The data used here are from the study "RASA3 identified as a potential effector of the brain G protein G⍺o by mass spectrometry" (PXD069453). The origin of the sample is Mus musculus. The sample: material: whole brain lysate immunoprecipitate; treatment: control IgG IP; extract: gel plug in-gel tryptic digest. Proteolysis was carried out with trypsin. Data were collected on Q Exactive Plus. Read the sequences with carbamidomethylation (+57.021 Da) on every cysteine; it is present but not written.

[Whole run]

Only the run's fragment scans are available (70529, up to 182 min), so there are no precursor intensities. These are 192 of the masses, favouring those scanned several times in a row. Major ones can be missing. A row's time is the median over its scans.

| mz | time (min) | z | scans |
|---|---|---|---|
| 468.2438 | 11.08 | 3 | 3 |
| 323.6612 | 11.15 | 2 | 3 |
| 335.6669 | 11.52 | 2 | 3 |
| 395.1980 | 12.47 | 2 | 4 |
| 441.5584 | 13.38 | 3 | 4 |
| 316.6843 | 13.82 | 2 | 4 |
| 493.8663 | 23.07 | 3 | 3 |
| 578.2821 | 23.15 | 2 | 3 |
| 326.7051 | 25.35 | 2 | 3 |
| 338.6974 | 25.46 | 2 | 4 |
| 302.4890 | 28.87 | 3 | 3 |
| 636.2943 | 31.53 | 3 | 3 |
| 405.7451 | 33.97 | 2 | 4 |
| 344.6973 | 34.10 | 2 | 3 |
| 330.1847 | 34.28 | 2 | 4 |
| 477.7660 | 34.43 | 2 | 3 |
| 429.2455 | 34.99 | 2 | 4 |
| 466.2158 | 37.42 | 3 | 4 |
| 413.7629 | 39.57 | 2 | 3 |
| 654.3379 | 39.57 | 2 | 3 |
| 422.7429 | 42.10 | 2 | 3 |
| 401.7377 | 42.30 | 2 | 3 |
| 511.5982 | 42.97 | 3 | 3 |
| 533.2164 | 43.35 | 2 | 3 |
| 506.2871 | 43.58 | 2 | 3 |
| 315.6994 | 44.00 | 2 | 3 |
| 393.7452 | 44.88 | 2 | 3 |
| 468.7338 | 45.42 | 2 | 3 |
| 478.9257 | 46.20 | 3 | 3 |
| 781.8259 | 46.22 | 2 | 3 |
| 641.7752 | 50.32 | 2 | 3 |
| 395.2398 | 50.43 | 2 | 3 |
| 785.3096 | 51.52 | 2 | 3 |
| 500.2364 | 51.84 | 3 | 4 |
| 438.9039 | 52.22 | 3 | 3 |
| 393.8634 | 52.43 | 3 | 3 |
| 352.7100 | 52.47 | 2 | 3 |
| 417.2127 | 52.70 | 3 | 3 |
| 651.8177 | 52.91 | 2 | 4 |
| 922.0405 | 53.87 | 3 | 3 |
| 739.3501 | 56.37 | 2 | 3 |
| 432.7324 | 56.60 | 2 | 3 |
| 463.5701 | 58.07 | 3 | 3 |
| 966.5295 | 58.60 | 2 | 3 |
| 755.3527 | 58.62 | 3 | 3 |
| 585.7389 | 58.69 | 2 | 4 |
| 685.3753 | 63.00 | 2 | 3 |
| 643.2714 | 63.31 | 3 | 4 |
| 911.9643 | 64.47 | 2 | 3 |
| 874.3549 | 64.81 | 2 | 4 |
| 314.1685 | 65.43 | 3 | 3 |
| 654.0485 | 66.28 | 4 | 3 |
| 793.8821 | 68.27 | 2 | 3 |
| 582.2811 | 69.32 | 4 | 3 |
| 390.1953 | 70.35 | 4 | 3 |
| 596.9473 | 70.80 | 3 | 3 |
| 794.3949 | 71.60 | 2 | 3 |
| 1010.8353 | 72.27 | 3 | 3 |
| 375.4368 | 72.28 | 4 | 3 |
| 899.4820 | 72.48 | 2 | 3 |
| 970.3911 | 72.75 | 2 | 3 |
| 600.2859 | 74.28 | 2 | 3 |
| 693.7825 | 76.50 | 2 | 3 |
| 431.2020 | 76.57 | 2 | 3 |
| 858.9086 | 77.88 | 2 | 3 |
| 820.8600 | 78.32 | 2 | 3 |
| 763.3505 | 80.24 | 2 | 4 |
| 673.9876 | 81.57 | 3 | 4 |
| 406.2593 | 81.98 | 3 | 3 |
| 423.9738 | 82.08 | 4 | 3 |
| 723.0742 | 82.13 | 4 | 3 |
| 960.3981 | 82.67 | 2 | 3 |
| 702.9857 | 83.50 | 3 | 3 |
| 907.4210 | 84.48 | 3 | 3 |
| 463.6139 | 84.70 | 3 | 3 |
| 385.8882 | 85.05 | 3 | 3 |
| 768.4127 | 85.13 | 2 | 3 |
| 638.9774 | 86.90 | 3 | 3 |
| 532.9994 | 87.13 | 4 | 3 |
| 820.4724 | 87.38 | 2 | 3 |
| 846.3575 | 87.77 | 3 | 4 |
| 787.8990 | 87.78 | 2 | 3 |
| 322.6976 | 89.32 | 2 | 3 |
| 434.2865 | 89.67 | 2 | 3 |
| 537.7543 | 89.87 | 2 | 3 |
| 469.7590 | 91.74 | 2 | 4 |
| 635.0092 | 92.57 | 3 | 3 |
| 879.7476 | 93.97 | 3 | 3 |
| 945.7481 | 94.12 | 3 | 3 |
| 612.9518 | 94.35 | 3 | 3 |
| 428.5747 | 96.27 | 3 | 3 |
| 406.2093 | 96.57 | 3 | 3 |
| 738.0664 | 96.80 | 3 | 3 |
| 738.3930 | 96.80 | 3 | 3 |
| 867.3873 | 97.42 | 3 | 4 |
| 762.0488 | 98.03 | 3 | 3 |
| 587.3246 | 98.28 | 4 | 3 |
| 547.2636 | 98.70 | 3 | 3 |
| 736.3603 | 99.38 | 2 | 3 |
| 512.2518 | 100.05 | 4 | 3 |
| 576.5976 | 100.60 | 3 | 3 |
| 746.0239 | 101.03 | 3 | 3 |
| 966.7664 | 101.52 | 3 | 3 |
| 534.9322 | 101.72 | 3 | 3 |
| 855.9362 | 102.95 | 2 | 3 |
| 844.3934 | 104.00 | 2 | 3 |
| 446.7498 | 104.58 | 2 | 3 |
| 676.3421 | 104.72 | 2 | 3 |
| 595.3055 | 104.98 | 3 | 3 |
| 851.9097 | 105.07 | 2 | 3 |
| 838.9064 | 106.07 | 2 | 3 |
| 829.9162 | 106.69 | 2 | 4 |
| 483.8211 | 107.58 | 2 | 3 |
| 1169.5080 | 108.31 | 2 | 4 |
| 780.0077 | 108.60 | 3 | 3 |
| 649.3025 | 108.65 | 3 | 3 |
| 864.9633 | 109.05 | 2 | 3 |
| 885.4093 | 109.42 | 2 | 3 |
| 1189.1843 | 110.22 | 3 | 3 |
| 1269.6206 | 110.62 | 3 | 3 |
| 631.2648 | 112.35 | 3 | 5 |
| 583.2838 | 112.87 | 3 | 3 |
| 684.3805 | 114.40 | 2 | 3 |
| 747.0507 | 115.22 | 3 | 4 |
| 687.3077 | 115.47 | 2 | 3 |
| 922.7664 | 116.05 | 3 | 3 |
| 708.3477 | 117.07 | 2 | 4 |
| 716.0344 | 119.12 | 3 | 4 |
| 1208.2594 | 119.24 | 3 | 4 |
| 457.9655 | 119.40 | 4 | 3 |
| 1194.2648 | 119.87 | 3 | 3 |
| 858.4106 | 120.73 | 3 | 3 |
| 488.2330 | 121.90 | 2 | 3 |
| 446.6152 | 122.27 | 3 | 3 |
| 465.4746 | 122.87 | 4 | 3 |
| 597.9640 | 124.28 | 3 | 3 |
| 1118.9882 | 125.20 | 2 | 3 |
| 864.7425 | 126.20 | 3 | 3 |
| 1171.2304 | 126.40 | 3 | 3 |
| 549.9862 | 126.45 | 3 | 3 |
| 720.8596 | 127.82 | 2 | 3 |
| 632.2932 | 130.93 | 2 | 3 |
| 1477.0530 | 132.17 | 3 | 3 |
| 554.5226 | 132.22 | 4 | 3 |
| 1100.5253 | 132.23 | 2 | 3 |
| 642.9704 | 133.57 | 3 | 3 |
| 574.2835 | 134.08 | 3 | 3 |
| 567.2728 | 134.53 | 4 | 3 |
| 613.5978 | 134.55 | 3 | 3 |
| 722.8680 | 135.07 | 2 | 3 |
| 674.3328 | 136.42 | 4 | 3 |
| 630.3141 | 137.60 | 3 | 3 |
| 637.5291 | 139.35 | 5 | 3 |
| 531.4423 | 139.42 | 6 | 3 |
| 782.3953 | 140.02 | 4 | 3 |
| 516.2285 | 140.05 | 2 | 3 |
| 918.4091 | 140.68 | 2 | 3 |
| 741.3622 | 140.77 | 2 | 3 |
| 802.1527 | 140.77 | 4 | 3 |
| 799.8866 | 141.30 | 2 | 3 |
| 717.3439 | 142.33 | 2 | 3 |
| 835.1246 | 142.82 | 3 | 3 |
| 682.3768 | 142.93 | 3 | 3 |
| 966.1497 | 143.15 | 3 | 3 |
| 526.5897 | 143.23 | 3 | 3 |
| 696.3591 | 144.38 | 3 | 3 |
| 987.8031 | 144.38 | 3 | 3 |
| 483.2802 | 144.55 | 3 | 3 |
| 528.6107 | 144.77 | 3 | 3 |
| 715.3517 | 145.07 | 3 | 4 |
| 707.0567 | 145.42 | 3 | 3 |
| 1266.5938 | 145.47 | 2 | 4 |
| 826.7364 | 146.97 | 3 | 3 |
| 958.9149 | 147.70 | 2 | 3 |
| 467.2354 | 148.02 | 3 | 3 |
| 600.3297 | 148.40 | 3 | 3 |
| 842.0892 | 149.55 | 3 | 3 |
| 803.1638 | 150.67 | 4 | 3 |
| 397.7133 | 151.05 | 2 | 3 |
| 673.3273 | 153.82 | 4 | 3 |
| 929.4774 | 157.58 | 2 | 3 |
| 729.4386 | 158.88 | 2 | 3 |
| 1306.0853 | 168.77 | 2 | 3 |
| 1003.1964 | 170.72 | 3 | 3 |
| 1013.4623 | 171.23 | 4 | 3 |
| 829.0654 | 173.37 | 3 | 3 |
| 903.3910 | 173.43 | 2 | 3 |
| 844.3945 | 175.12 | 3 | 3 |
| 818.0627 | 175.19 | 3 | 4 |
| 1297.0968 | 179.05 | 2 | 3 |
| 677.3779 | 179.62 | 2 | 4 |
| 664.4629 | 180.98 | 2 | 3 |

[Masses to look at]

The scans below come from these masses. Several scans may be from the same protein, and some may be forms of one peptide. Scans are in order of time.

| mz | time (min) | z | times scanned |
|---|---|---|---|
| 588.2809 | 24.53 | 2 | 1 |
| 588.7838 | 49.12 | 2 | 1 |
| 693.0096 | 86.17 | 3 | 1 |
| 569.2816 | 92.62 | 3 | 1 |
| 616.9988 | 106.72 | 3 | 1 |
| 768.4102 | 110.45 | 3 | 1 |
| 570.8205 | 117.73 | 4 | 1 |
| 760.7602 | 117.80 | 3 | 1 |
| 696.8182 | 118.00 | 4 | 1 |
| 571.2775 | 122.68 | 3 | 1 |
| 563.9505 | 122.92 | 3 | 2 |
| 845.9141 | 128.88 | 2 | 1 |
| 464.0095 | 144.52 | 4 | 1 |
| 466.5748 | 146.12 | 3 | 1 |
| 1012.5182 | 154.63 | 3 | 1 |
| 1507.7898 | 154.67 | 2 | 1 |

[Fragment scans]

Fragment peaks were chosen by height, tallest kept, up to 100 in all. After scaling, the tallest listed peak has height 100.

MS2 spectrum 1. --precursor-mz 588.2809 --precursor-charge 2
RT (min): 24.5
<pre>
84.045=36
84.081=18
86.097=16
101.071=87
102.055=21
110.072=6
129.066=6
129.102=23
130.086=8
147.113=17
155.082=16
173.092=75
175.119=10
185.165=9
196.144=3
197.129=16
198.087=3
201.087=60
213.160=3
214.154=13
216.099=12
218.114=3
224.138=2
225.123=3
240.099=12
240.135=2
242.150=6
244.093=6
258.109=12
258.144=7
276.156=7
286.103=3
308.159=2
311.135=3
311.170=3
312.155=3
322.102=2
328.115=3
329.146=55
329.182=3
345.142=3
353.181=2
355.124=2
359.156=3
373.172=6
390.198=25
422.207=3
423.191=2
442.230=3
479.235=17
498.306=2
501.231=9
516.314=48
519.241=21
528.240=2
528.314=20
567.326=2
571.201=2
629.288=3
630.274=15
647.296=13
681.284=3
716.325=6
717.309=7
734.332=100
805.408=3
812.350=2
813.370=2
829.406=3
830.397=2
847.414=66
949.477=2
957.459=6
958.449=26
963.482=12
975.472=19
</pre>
Shortlist: {"AEQLSQENEK": "secure"}
Protein: Cytospin-B (Specc1, Q5SXY1)
Ions assigned:
m/z 84.045: E-H2O immonium
m/z 84.081: K-NH3 immonium
m/z 86.097: L/I immonium
m/z 101.071: Q immonium
m/z 102.055: E immonium
m/z 129.102: y1-H2O
m/z 130.086: y1-NH3
m/z 147.113: y1
m/z 173.092: a2
m/z 198.087: internal-SQ-H2O
m/z 201.087: b2
m/z 214.154: internal-QL-CO
m/z 216.099: internal-SQ
m/z 240.099: internal-EQ-H2O
m/z 242.150: internal-QL
m/z 244.093: internal-EN
m/z 258.109: internal-EQ
m/z 258.144: y2-H2O
m/z 276.156: y2
m/z 311.135: b3-H2O
m/z 311.170: internal-QLS-H2O
m/z 329.146: b3
m/z 329.182: internal-QLS
m/z 345.142: internal-SQE
m/z 359.156: y6-NH3²⁺
m/z 373.172: y3-NH3
m/z 390.198: y3
m/z 442.230: b4
m/z 479.235: y8-H2O²⁺
m/z 501.231: y4-H2O
m/z 519.241: y4
m/z 629.288: y5-H2O
m/z 630.274: y5-NH3
m/z 647.296: y5
m/z 716.325: y6-H2O
m/z 717.309: y6-NH3
m/z 734.332: y6
m/z 829.406: y7-H2O
m/z 847.414: y7
m/z 957.459: y8-H2O
m/z 958.449: y8-NH3
m/z 975.472: y8

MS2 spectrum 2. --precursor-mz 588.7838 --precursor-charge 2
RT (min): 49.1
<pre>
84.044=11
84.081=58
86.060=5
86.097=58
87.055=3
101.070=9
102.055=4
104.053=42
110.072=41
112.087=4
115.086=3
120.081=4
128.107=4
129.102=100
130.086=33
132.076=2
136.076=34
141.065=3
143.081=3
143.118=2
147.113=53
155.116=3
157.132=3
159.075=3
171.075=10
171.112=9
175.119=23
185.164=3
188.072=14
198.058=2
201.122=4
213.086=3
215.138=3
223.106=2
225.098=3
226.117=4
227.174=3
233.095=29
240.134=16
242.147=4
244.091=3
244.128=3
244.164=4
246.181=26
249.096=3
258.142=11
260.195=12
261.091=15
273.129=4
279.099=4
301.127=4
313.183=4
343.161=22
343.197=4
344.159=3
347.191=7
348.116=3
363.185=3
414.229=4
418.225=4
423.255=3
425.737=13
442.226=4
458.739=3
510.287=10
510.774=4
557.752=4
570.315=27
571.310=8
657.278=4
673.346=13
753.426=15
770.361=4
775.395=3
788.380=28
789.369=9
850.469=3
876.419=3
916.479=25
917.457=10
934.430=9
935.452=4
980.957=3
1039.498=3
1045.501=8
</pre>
Shortlist: {"MEKDYSYLK": "secure"}
Protein: Cytospin-B (Specc1, Q5SXY1)
Ions assigned:
m/z 84.044: E-H2O immonium
m/z 84.081: K-NH3 immonium
m/z 86.097: L/I immonium
m/z 102.055: E immonium
m/z 104.053: M immonium
m/z 129.102: y1-H2O
m/z 130.086: y1-NH3
m/z 136.076: Y immonium
m/z 147.113: y1
m/z 233.095: a2
m/z 244.091: b4-NH3²⁺
m/z 260.195: y2
m/z 261.091: b2
m/z 423.255: y3
m/z 458.739: y7²⁺
m/z 510.287: y4
m/z 673.346: y5
m/z 770.361: y6-H2O
m/z 788.380: y6
m/z 916.479: y7
m/z 1045.501: y8

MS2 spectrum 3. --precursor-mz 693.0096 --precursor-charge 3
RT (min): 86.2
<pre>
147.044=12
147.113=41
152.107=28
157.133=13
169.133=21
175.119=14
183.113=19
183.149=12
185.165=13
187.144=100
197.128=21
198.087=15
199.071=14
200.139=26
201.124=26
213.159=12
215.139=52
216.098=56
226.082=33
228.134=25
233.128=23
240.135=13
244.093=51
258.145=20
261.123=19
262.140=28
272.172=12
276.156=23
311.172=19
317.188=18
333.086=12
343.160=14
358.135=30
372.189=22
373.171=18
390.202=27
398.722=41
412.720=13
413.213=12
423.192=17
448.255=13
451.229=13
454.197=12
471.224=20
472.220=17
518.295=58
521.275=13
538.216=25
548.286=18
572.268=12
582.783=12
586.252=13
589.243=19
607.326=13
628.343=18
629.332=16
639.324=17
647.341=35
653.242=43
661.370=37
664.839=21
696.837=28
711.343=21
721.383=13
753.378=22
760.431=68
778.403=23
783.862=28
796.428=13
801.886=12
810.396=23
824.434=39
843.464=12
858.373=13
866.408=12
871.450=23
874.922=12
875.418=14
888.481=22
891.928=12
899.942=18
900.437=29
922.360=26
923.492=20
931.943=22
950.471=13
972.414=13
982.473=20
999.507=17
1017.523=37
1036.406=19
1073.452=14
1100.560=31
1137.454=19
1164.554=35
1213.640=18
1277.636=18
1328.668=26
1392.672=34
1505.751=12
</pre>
Shortlist: {"LTNENLDLM[+15.9949]EQLEKQDK": "secure"}
Protein: a variant or close relative of Unconventional myosin-Va (Myo5a, Q99104)
Ions assigned:
m/z 147.113: y1
m/z 187.144: a2
m/z 197.128: b2-H2O
m/z 215.139: b2
m/z 262.140: y2
m/z 311.172: b3-H2O
m/z 343.160: internal-NLD
m/z 358.135: internal-NEN
m/z 372.189: y3-H2O
m/z 373.171: y3-NH3
m/z 390.202: y3
m/z 471.224: internal-NENL
m/z 518.295: y4
m/z 572.268: b5
m/z 582.783: y9²⁺
m/z 607.326: y10-CH4SO²⁺
m/z 629.332: y5-H2O
m/z 639.324: y10²⁺
m/z 647.341: y5
m/z 664.839: y11-CH4SO²⁺
m/z 696.837: y11²⁺
m/z 721.383: y12-CH4SO²⁺
m/z 753.378: y12²⁺
m/z 778.403: y13-CH4SO²⁺
m/z 801.886: y13-NH3²⁺
m/z 810.396: y13²⁺
m/z 866.408: y14-NH3²⁺
m/z 871.450: y7-NH3
m/z 874.922: y14²⁺
m/z 875.418: y14²⁺ isotope
m/z 888.481: y7
m/z 899.942: b15-NH3²⁺
m/z 900.437: b15-NH3²⁺ isotope
m/z 931.943: y15²⁺
m/z 950.471: y16-CH4SO²⁺
m/z 982.473: y16²⁺
m/z 999.507: y8-H2O
m/z 1017.523: y8
m/z 1100.560: y9-CH4SO
m/z 1164.554: y9
m/z 1213.640: y10-CH4SO
m/z 1277.636: y10
m/z 1328.668: y11-CH4SO
m/z 1392.672: y11
m/z 1505.751: y12

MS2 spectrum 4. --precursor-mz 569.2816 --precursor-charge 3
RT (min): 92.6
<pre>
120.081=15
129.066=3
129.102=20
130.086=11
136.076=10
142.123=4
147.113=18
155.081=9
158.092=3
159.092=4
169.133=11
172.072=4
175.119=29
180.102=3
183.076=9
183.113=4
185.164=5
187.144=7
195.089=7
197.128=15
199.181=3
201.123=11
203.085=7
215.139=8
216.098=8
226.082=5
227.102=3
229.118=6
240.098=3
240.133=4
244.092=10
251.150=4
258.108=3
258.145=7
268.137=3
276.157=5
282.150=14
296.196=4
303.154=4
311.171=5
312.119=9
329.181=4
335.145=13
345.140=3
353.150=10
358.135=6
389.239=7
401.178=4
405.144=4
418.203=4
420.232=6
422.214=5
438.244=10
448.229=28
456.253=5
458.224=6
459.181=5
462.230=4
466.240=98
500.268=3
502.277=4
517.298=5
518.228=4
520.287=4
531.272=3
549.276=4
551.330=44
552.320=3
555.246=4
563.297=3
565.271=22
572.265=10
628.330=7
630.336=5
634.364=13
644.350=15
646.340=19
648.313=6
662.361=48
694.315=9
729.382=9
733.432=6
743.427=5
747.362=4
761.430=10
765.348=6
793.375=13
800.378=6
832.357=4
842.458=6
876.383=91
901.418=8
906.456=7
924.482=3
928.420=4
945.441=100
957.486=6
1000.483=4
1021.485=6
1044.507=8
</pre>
Compared with scan 3, this peptide measures about 371.18 Da lighter. Shared peaks include that scan's b2, b5 and y1. Shifted by that mass: scan 3's y5 to 276.157 (y2 here), y7 to 517.298 (y4 here), y8 to 646.340 (y5 here), y9 to 793.375 (y6 here), y10 to 906.456 (y7 here).
Shortlist: {"LTNENLDLM[+15.9949]EQLEK": "secure"}
Protein: a variant or close relative of Unconventional myosin-Va (Myo5a, Q99104)
Ions assigned:
m/z 129.102: y1-H2O
m/z 130.086: y1-NH3
m/z 147.113: y1
m/z 187.144: a2
m/z 197.128: b2-H2O
m/z 215.139: b2
m/z 258.145: y2-H2O
m/z 276.157: y2
m/z 311.171: b3-H2O
m/z 329.181: b3
m/z 389.239: y3
m/z 458.224: b4
m/z 500.268: y4-NH3
m/z 517.298: y4
m/z 572.265: b5
m/z 628.330: y5-H2O
m/z 646.340: y5
m/z 793.375: y6
m/z 800.378: b7
m/z 842.458: y7-CH4SO
m/z 906.456: y7
m/z 957.486: y8-CH4SO
m/z 1021.485: y8

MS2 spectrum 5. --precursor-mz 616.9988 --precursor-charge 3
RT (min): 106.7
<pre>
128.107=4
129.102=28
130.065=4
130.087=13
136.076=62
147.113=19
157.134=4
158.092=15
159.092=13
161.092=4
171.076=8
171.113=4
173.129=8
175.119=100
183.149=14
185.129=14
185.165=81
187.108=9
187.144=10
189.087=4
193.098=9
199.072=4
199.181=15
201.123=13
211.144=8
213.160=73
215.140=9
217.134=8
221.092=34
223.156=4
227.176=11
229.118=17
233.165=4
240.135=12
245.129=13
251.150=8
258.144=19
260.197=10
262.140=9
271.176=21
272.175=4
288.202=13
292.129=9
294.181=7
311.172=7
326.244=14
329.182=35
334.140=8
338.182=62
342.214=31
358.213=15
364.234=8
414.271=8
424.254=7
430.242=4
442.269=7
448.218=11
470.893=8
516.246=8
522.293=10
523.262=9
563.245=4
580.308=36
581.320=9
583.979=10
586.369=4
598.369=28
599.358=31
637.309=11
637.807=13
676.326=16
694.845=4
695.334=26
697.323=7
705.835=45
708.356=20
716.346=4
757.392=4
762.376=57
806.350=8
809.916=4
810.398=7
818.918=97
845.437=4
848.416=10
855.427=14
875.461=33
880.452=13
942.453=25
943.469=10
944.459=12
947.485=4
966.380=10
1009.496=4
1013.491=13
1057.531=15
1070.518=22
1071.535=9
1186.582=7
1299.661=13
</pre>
Shortlist: {"VLLLHLEEGKDLEYR + a sodium ion in place of a proton (+21.982 Da) (site open)": "probable"}
Protein: Unconventional myosin-Va (Myo5a, Q99104)
Ions assigned:
m/z 136.076: Y immonium
m/z 158.092: y1-NH3
m/z 175.119: y1
m/z 185.165: a2
m/z 199.181: internal-LL-CO
m/z 201.123: internal-DL-CO
m/z 213.160: b2
m/z 223.156: internal-LH-CO
m/z 227.176: internal-LL
m/z 229.118: internal-DL
m/z 251.150: internal-LH
m/z 326.244: b3
m/z 338.182: y2
m/z 364.234: internal-LLH
m/z 580.308: y4
m/z 583.979: y14³⁺
m/z 637.309: y10²⁺
m/z 637.807: y10²⁺ isotope
m/z 695.334: y5
m/z 697.323: y11-NH3²⁺
m/z 705.835: y11²⁺
m/z 762.376: y12²⁺
m/z 809.916: y13-H2O²⁺
m/z 810.398: y13-NH3²⁺
m/z 818.918: y13²⁺
m/z 875.461: y14²⁺
m/z 880.452: y7
m/z 1009.496: y8

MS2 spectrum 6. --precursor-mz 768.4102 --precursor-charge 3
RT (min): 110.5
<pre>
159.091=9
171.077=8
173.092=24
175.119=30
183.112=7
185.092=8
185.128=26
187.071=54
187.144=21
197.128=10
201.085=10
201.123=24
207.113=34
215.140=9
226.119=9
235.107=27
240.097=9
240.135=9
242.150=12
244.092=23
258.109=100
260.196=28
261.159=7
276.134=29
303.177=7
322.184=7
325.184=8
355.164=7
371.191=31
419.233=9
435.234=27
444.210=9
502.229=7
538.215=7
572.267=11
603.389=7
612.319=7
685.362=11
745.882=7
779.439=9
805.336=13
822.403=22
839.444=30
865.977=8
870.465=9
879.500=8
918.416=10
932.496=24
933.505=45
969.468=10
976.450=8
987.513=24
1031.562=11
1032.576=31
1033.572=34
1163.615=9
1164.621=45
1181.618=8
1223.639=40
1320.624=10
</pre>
Shortlist: {"AEKDQLQLSCTELRQELLK picked at isotope +1": "favoured"}
Protein: Cytospin-B (Specc1, Q5SXY1), if the peptide is right
Ions assigned:
m/z 173.092: a2
m/z 187.144: y3²⁺
m/z 201.085: b2
m/z 260.196: y2
m/z 444.210: b4
m/z 572.267: b5
m/z 685.362: b6
m/z 865.977: y14²⁺
m/z 987.513: y16²⁺

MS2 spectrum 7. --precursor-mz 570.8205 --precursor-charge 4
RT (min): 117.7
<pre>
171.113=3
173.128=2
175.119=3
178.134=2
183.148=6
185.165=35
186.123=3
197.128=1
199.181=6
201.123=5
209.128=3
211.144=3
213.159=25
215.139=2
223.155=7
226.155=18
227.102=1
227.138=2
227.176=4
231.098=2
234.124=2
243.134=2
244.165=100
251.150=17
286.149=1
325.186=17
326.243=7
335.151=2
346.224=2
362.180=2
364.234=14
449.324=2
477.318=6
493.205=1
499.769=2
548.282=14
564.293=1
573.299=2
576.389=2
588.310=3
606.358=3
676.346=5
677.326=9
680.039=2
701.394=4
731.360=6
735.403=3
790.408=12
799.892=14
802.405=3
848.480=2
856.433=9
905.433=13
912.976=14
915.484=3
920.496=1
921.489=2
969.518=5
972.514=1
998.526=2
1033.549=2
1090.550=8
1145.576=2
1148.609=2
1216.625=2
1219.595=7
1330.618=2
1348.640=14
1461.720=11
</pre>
Against scan 5, the neutral mass is about 431.28 Da heavier. Recurring here: scan 5's b2 and b3. Shifted by that mass, divided by the ion's charge: scan 5's y11²⁺ to 921.489 (y15²⁺ here).
Shortlist: {"VLLLHLEEGKDLEYRLDPK": "probable"}
Protein: Unconventional myosin-Va (Myo5a, Q99104)
Ions assigned:
m/z 185.165: a2
m/z 186.123: internal-GK
m/z 199.181: internal-LL-CO
m/z 213.159: b2
m/z 215.139: internal-LE-CO
m/z 223.155: internal-LH-CO
m/z 226.155: y2-H2O
m/z 227.138: y2-NH3
m/z 227.176: internal-LL
m/z 243.134: internal-LE
m/z 244.165: y2
m/z 251.150: internal-LH
m/z 326.243: b3
m/z 364.234: internal-LLH
m/z 477.318: internal-LLLH
m/z 548.282: internal-YRLD
m/z 576.389: b5
m/z 912.976: y15-NH3²⁺
m/z 920.496: y7
m/z 921.489: y15²⁺
m/z 969.518: y16-NH3²⁺
m/z 1033.549: y8
m/z 1148.609: y9

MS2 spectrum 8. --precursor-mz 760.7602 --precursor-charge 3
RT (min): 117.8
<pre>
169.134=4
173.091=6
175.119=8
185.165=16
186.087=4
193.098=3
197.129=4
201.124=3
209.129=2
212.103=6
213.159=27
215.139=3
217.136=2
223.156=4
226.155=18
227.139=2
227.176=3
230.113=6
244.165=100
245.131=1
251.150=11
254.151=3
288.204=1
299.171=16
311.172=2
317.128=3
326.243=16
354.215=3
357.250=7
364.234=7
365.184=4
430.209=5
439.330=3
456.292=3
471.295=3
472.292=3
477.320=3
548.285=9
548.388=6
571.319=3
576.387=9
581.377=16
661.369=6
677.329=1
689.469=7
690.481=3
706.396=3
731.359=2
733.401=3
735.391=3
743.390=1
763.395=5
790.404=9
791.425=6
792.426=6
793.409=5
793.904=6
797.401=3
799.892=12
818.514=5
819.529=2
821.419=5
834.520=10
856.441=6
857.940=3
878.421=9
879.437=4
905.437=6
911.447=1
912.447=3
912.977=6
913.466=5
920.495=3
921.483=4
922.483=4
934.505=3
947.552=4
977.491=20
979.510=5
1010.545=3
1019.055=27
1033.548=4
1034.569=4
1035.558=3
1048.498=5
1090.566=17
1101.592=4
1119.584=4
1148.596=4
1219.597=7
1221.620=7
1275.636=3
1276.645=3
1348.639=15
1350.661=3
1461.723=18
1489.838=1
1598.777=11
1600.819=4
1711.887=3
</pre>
Same neutral mass as scan 7, at another charge and at about the same time. The peaks in common include scan 7's b2, b3, b5, y2, y7, y8, y9 and y15²⁺.
Shortlist: {"VLLLHLEEGKDLEYRLDPK": "secure"}
Protein: Unconventional myosin-Va (Myo5a, Q99104)
Ions assigned:
m/z 185.165: a2
m/z 213.159: b2
m/z 226.155: y2-H2O
m/z 227.139: y2-NH3
m/z 244.165: y2
m/z 326.243: b3
m/z 364.234: internal-LLH
m/z 439.330: b4
m/z 477.320: internal-LLLH
m/z 548.285: internal-YRLD
m/z 548.388: a5
m/z 576.387: b5
m/z 689.469: b6
m/z 791.425: y6
m/z 792.426: y6 isotope
m/z 818.514: b7
m/z 912.977: y15-NH3²⁺
m/z 920.495: y7
m/z 921.483: y15²⁺
m/z 947.552: b8
m/z 1010.545: b17-NH3²⁺
m/z 1019.055: b17²⁺
m/z 1033.548: y8
m/z 1034.569: y17²⁺
m/z 1148.596: y9
m/z 1489.838: b13

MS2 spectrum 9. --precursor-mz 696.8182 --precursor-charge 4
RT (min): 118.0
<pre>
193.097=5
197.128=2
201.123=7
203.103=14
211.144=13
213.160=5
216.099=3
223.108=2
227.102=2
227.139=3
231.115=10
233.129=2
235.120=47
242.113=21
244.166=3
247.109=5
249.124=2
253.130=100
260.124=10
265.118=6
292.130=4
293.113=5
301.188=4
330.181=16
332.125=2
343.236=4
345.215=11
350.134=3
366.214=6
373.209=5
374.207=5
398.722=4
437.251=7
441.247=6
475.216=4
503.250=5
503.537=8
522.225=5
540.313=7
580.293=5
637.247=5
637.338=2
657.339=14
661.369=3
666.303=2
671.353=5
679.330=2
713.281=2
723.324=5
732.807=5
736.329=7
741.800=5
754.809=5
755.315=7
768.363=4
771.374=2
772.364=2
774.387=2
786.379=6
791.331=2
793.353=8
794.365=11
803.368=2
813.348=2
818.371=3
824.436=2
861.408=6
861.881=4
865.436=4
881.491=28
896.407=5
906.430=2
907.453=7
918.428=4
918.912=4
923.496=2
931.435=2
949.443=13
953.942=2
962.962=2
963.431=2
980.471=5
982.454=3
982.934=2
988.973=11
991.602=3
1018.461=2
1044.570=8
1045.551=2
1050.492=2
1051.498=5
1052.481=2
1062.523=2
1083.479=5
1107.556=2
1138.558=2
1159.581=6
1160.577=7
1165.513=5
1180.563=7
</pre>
Shortlist: unassigned

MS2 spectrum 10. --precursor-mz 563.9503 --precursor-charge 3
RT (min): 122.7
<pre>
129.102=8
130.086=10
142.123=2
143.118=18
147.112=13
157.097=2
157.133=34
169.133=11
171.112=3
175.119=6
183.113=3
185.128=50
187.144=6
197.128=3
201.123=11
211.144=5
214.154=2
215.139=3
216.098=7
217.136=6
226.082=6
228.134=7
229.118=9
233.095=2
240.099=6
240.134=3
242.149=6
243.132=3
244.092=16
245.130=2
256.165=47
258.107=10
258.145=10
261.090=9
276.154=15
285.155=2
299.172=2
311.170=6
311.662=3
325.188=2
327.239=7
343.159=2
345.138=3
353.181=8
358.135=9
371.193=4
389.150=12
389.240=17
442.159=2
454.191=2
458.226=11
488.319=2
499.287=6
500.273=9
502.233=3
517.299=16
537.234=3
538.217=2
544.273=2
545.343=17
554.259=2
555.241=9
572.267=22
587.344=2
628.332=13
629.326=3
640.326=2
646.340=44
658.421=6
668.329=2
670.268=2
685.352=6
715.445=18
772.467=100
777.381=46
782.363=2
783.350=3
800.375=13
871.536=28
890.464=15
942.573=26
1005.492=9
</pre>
Relative to scan 4, this peptide measures about 15.99 Da lighter. The peaks in common include scan 4's b4, b5, b7, y1, y2, y3, y4 and y5. Moved by the same mass: scan 4's y6 to 777.381, y7 to 890.464, y8 to 1005.492.
Shortlist: {"LTNENLDLMEQLEK": "secure"}
Protein: a variant or close relative of Unconventional myosin-Va (Myo5a, Q99104)
Ions assigned:
m/z 129.102: y1-H2O
m/z 130.086: y1-NH3
m/z 147.112: y1
m/z 187.144: a2
m/z 197.128: b2-H2O
m/z 215.139: b2
m/z 258.145: y2-H2O
m/z 276.154: y2
m/z 311.170: b3-H2O
m/z 343.159: internal-NLD
m/z 345.138: internal-TNE
m/z 353.181: internal-EQL-H2O
m/z 358.135: internal-NEN
m/z 371.193: internal-EQL
m/z 389.150: internal-MEQ
m/z 389.240: y3
m/z 458.226: b4
m/z 499.287: y4-H2O
m/z 500.273: y4-NH3
m/z 502.233: internal-LMEQ
m/z 517.299: y4
m/z 544.273: a5
m/z 554.259: b5-H2O
m/z 555.241: b5-NH3
m/z 572.267: b5
m/z 628.332: y5-H2O
m/z 646.340: y5
m/z 668.329: b6-NH3
m/z 685.352: b6
m/z 777.381: y6
m/z 782.363: b7-H2O
m/z 783.350: b7-NH3
m/z 800.375: b7
m/z 890.464: y7
m/z 1005.492: y8

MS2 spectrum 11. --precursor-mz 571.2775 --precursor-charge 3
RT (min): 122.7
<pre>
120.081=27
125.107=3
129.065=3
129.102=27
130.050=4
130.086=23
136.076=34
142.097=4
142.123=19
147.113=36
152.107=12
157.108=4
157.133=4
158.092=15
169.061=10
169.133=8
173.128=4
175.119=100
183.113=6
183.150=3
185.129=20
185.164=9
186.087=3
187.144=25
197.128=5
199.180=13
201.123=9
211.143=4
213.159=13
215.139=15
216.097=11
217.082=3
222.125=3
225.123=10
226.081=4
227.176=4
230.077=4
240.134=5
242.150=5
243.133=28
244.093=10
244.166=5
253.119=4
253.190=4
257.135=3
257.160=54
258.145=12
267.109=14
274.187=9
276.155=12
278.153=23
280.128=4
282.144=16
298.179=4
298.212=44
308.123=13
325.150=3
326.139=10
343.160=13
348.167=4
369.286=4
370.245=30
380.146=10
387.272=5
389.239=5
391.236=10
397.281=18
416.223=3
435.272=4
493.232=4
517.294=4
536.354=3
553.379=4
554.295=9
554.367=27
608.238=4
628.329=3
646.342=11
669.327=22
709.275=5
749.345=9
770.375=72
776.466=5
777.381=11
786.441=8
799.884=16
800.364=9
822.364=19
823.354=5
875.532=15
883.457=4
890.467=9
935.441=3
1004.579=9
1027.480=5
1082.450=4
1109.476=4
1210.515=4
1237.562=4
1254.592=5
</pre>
Against scan 10, this peptide measures about 21.98 Da heavier. Recurring here: that scan's b2, y1, y2, y3, y4, y5, y6 and y7. Shifted by that mass: that scan's b7 to 822.364, y8 to 1027.480.
Shortlist: {"LTNENLDLMEQLEK plus a sodium ion in place of a proton (+21.982 Da), site not determined": "probable"}
Protein: a variant or close relative of Unconventional myosin-Va (Myo5a, Q99104)
Ions assigned:
m/z 129.102: y1-H2O
m/z 130.086: y1-NH3
m/z 147.113: y1
m/z 187.144: a2
m/z 197.128: b2-H2O
m/z 215.139: b2
m/z 258.145: y2-H2O
m/z 276.155: y2
m/z 389.239: y3
m/z 517.294: y4
m/z 628.329: y5-H2O
m/z 646.342: y5
m/z 749.345: y12²⁺
m/z 777.381: y6
m/z 799.884: y13²⁺
m/z 822.364: b7
m/z 890.467: y7
m/z 935.441: b8
m/z 1027.480: y8
m/z 1237.562: y10-NH3
m/z 1254.592: y10

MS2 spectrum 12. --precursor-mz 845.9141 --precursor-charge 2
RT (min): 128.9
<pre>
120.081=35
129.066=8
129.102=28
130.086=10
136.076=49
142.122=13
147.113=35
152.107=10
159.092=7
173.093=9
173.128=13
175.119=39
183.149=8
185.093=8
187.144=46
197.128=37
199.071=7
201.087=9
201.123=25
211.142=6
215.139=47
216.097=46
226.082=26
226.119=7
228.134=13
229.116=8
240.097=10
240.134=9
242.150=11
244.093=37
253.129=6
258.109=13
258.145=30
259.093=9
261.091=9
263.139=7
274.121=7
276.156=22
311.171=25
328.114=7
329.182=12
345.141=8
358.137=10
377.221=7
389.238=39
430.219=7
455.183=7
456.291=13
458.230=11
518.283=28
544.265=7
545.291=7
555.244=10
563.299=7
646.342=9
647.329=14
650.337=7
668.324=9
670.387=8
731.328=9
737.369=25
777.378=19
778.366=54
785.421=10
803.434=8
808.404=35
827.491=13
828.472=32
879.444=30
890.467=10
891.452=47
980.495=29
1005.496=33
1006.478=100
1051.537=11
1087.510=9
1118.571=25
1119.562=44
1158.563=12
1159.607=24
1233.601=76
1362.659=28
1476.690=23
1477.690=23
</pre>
Relative to scan 10, the neutral mass is about 0.98 Da heavier. The peaks in common include scan 10's b2, b4, y1, y2 and y3. Shifted by that mass: that scan's y4 to 518.283, y5 to 647.329, y6 to 778.366, y7 to 891.452, y8 to 1006.478.
Shortlist: {"LTNENLDLMEQ[+0.9840]LEK": "secure"}
Protein: a variant or close relative of Unconventional myosin-Va (Myo5a, Q99104)
Ions assigned:
m/z 129.102: y1-H2O
m/z 130.086: y1-NH3
m/z 147.113: y1
m/z 187.144: a2
m/z 197.128: b2-H2O
m/z 201.123: internal-LD-CO
m/z 215.139: b2
m/z 216.097: internal-TN
m/z 226.082: internal-NE-H2O
m/z 228.134: internal-NL
m/z 229.116: internal-LD
m/z 244.093: internal-NE
m/z 258.145: y2-H2O
m/z 259.093: internal-EQ[+0.9840]
m/z 261.091: internal-ME
m/z 276.156: y2
m/z 311.171: b3-H2O
m/z 329.182: b3
m/z 345.141: internal-TNE
m/z 358.137: internal-NEN
m/z 389.238: y3
m/z 458.230: b4
m/z 518.283: y4
m/z 555.244: b5-NH3
m/z 647.329: y5
m/z 668.324: b6-NH3
m/z 778.366: y6
m/z 891.452: y7
m/z 1006.478: y8
m/z 1119.562: y9
m/z 1233.601: y10
m/z 1362.659: y11
m/z 1476.690: y12
m/z 1477.690: y12 isotope

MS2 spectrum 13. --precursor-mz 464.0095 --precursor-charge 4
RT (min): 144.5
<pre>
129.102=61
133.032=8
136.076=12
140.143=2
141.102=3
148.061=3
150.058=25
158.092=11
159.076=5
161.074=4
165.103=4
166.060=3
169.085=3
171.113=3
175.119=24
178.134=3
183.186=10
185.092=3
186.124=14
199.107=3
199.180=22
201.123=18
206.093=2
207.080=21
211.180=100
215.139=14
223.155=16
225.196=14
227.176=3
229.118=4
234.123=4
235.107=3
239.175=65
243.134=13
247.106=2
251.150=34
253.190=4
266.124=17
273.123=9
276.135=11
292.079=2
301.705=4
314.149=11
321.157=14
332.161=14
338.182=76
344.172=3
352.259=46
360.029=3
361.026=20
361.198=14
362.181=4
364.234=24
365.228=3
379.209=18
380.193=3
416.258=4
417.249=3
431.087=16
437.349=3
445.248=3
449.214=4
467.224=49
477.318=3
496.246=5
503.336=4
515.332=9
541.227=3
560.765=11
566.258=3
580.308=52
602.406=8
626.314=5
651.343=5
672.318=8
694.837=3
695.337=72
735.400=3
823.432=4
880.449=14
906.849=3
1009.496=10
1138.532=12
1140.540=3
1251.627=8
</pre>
Against scan 5, this peptide measures about 4.03 Da heavier. The peaks in common include scan 5's y1, y2, y4, y5, y7 and y8.
Shortlist: {"[+26.0157]-VLLLHLEEGKDLEYR": "probable"}
Protein: Unconventional myosin-Va (Myo5a, Q99104)
Ions assigned:
m/z 136.076: Y immonium
m/z 158.092: y1-NH3
m/z 175.119: y1
m/z 186.124: internal-GK
m/z 199.180: internal-LL-CO
m/z 201.123: internal-DL-CO
m/z 211.180: a2
m/z 215.139: internal-LE-CO
m/z 223.155: internal-LH-CO
m/z 227.176: internal-LL
m/z 229.118: internal-DL
m/z 239.175: b2
m/z 243.134: internal-LE
m/z 251.150: internal-LH
m/z 301.705: b5²⁺
m/z 321.157: y2-NH3
m/z 338.182: y2
m/z 352.259: b3
m/z 362.181: internal-HLE-H2O
m/z 364.234: internal-LLH
m/z 380.193: internal-HLE
m/z 449.214: y3-H2O
m/z 467.224: y3
m/z 477.318: internal-LLLH
m/z 496.246: y8-H2O²⁺
m/z 560.765: y9-H2O²⁺
m/z 580.308: y4
m/z 602.406: b5
m/z 626.314: y10²⁺
m/z 694.837: y11²⁺
m/z 695.337: y5
m/z 823.432: y6
m/z 880.449: y7
m/z 1009.496: y8
m/z 1138.532: y9
m/z 1251.627: y10

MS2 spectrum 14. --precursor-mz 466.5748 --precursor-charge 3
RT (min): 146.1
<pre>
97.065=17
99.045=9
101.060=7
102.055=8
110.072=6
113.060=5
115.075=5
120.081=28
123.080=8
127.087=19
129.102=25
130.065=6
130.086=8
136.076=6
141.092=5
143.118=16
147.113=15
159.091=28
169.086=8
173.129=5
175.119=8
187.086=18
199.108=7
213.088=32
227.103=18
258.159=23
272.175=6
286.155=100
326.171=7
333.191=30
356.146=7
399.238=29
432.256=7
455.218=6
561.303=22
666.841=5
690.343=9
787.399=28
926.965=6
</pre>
Shortlist: {"VWIPDPEEVWK": "secure"}
Protein: Unconventional myosin-Va (Myo5a, Q99104)
Ions assigned:
m/z 102.055: E immonium
m/z 129.102: y1-H2O
m/z 130.086: y1-NH3
m/z 147.113: y1
m/z 159.091: W immonium
m/z 199.108: internal-PE-CO
m/z 213.088: internal-PD
m/z 227.103: internal-PE
m/z 258.159: a2
m/z 286.155: b2
m/z 326.171: internal-IPD
m/z 333.191: y2
m/z 356.146: internal-PEE
m/z 399.238: b3
m/z 432.256: y3
m/z 561.303: y4
m/z 690.343: y5
m/z 787.399: y6

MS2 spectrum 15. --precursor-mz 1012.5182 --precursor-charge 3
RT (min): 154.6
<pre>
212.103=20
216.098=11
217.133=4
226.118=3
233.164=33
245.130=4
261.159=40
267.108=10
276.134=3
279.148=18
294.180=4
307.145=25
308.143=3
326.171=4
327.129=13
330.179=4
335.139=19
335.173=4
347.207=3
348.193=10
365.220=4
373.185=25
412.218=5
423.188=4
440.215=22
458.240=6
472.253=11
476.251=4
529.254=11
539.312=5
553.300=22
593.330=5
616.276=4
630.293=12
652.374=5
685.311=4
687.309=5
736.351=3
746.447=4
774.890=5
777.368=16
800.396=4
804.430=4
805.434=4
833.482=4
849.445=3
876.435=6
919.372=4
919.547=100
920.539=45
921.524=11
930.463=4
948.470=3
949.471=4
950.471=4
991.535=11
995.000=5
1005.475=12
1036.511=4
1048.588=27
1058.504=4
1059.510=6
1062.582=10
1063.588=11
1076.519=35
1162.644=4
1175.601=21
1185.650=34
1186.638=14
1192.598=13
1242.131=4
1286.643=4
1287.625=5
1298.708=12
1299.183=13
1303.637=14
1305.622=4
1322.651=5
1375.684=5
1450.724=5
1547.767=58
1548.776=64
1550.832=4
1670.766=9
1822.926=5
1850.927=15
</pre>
Shortlist: {"NPDILVGENDLTALSYLHEPAVLHNLR with a sodium ion in place of a proton (+21.982 Da) (unlocalised)": "uncertain"}
Protein: Unconventional myosin-Va (Myo5a, Q99104), if the peptide is right
Ions assigned:
m/z 212.103: b2
m/z 326.171: internal-PDI
m/z 327.129: b3
m/z 412.218: a4
m/z 423.188: b4-NH3
m/z 440.215: b4
m/z 539.312: y4
m/z 553.300: b5
m/z 593.330: y10²⁺
m/z 652.374: b6
m/z 919.547: y8
m/z 1048.588: y9
m/z 1185.650: y10
m/z 1192.598: b22²⁺
m/z 1242.131: y22²⁺
m/z 1298.708: y11
m/z 1303.637: b12
m/z 1822.926: a17
m/z 1850.927: b17

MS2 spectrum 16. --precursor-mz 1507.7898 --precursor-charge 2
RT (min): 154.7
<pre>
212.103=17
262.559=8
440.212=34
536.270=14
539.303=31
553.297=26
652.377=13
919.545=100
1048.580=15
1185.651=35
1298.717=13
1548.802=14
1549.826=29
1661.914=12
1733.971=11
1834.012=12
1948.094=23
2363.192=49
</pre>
Shortlist: {"NPDILVGEN[+0.9840]DLTALSYLHEPAVLHNLR": "uncertain", "NPDILVGENDLTALSYLHEPAVLHNLR picked at isotope +1": "uncertain"}
The extra dalton could be deamidation or an isotope peak.
Protein: Unconventional myosin-Va (Myo5a, Q99104)
Ions assigned (top candidate):
m/z 212.103: b2
m/z 440.212: b4
m/z 536.270: b5-NH3
m/z 539.303: y4
m/z 553.297: b5
m/z 652.377: b6
m/z 919.545: y8
m/z 1048.580: y9
m/z 1185.651: y10
m/z 1298.717: y11
m/z 1548.802: y13
m/z 1661.914: y14
m/z 1834.012: y16
m/z 2363.192: b22

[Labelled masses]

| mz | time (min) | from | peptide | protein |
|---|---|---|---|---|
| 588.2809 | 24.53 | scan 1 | AEQLSQENEK | Specc1 |
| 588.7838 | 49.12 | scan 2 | MEKDYSYLK | Specc1 |
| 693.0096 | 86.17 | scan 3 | LTNENLDLM[+15.9949]EQLEKQDK | a variant or close relative of Myo5a |
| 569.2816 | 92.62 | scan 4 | LTNENLDLM[+15.9949]EQLEK | a variant or close relative of Myo5a |
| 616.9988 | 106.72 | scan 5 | VLLLHLEEGKDLEYR + a sodium ion in place of a proton (+21.982 Da) (site open) | Myo5a |
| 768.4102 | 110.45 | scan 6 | AEKDQLQLSCTELRQELLK picked at isotope +1 (uncertain) | Specc1, if the peptide is right |
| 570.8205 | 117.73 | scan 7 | VLLLHLEEGKDLEYRLDPK | Myo5a |
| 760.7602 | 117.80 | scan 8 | VLLLHLEEGKDLEYRLDPK | Myo5a |
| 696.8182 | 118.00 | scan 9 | unknown | - |
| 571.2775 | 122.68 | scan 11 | LTNENLDLMEQLEK plus a sodium ion in place of a proton (+21.982 Da), site not determined | a variant or close relative of Myo5a |
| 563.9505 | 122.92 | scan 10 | LTNENLDLMEQLEK | a variant or close relative of Myo5a |
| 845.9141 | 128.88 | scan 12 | LTNENLDLMEQ[+0.9840]LEK | a variant or close relative of Myo5a |
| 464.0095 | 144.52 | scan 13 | [+26.0157]-VLLLHLEEGKDLEYR | Myo5a |
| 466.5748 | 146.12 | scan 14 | VWIPDPEEVWK | Myo5a |
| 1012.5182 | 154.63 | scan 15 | NPDILVGENDLTALSYLHEPAVLHNLR with a sodium ion in place of a proton (+21.982 Da); the site is not settled (only a guess) | Myo5a, if the peptide is right |
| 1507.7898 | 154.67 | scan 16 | NPDILVGEN[+0.9840]DLTALSYLHEPAVLHNLR (uncertain) | Myo5a |

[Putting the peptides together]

- Scans 1 and 2: 2 peptides of Cytospin-B (Specc1, Q5SXY1). These scans cover residues 432-441 and 622-630 of its 1067 residues. Scan 6 may belong here too.
- Scans 3, 4, 5, 7, 8, 10, 11, 12, 13, 14 and 16: 6 peptides of Unconventional myosin-Va (Myo5a, Q99104) or of its close relatives. Scan 15 may belong here too.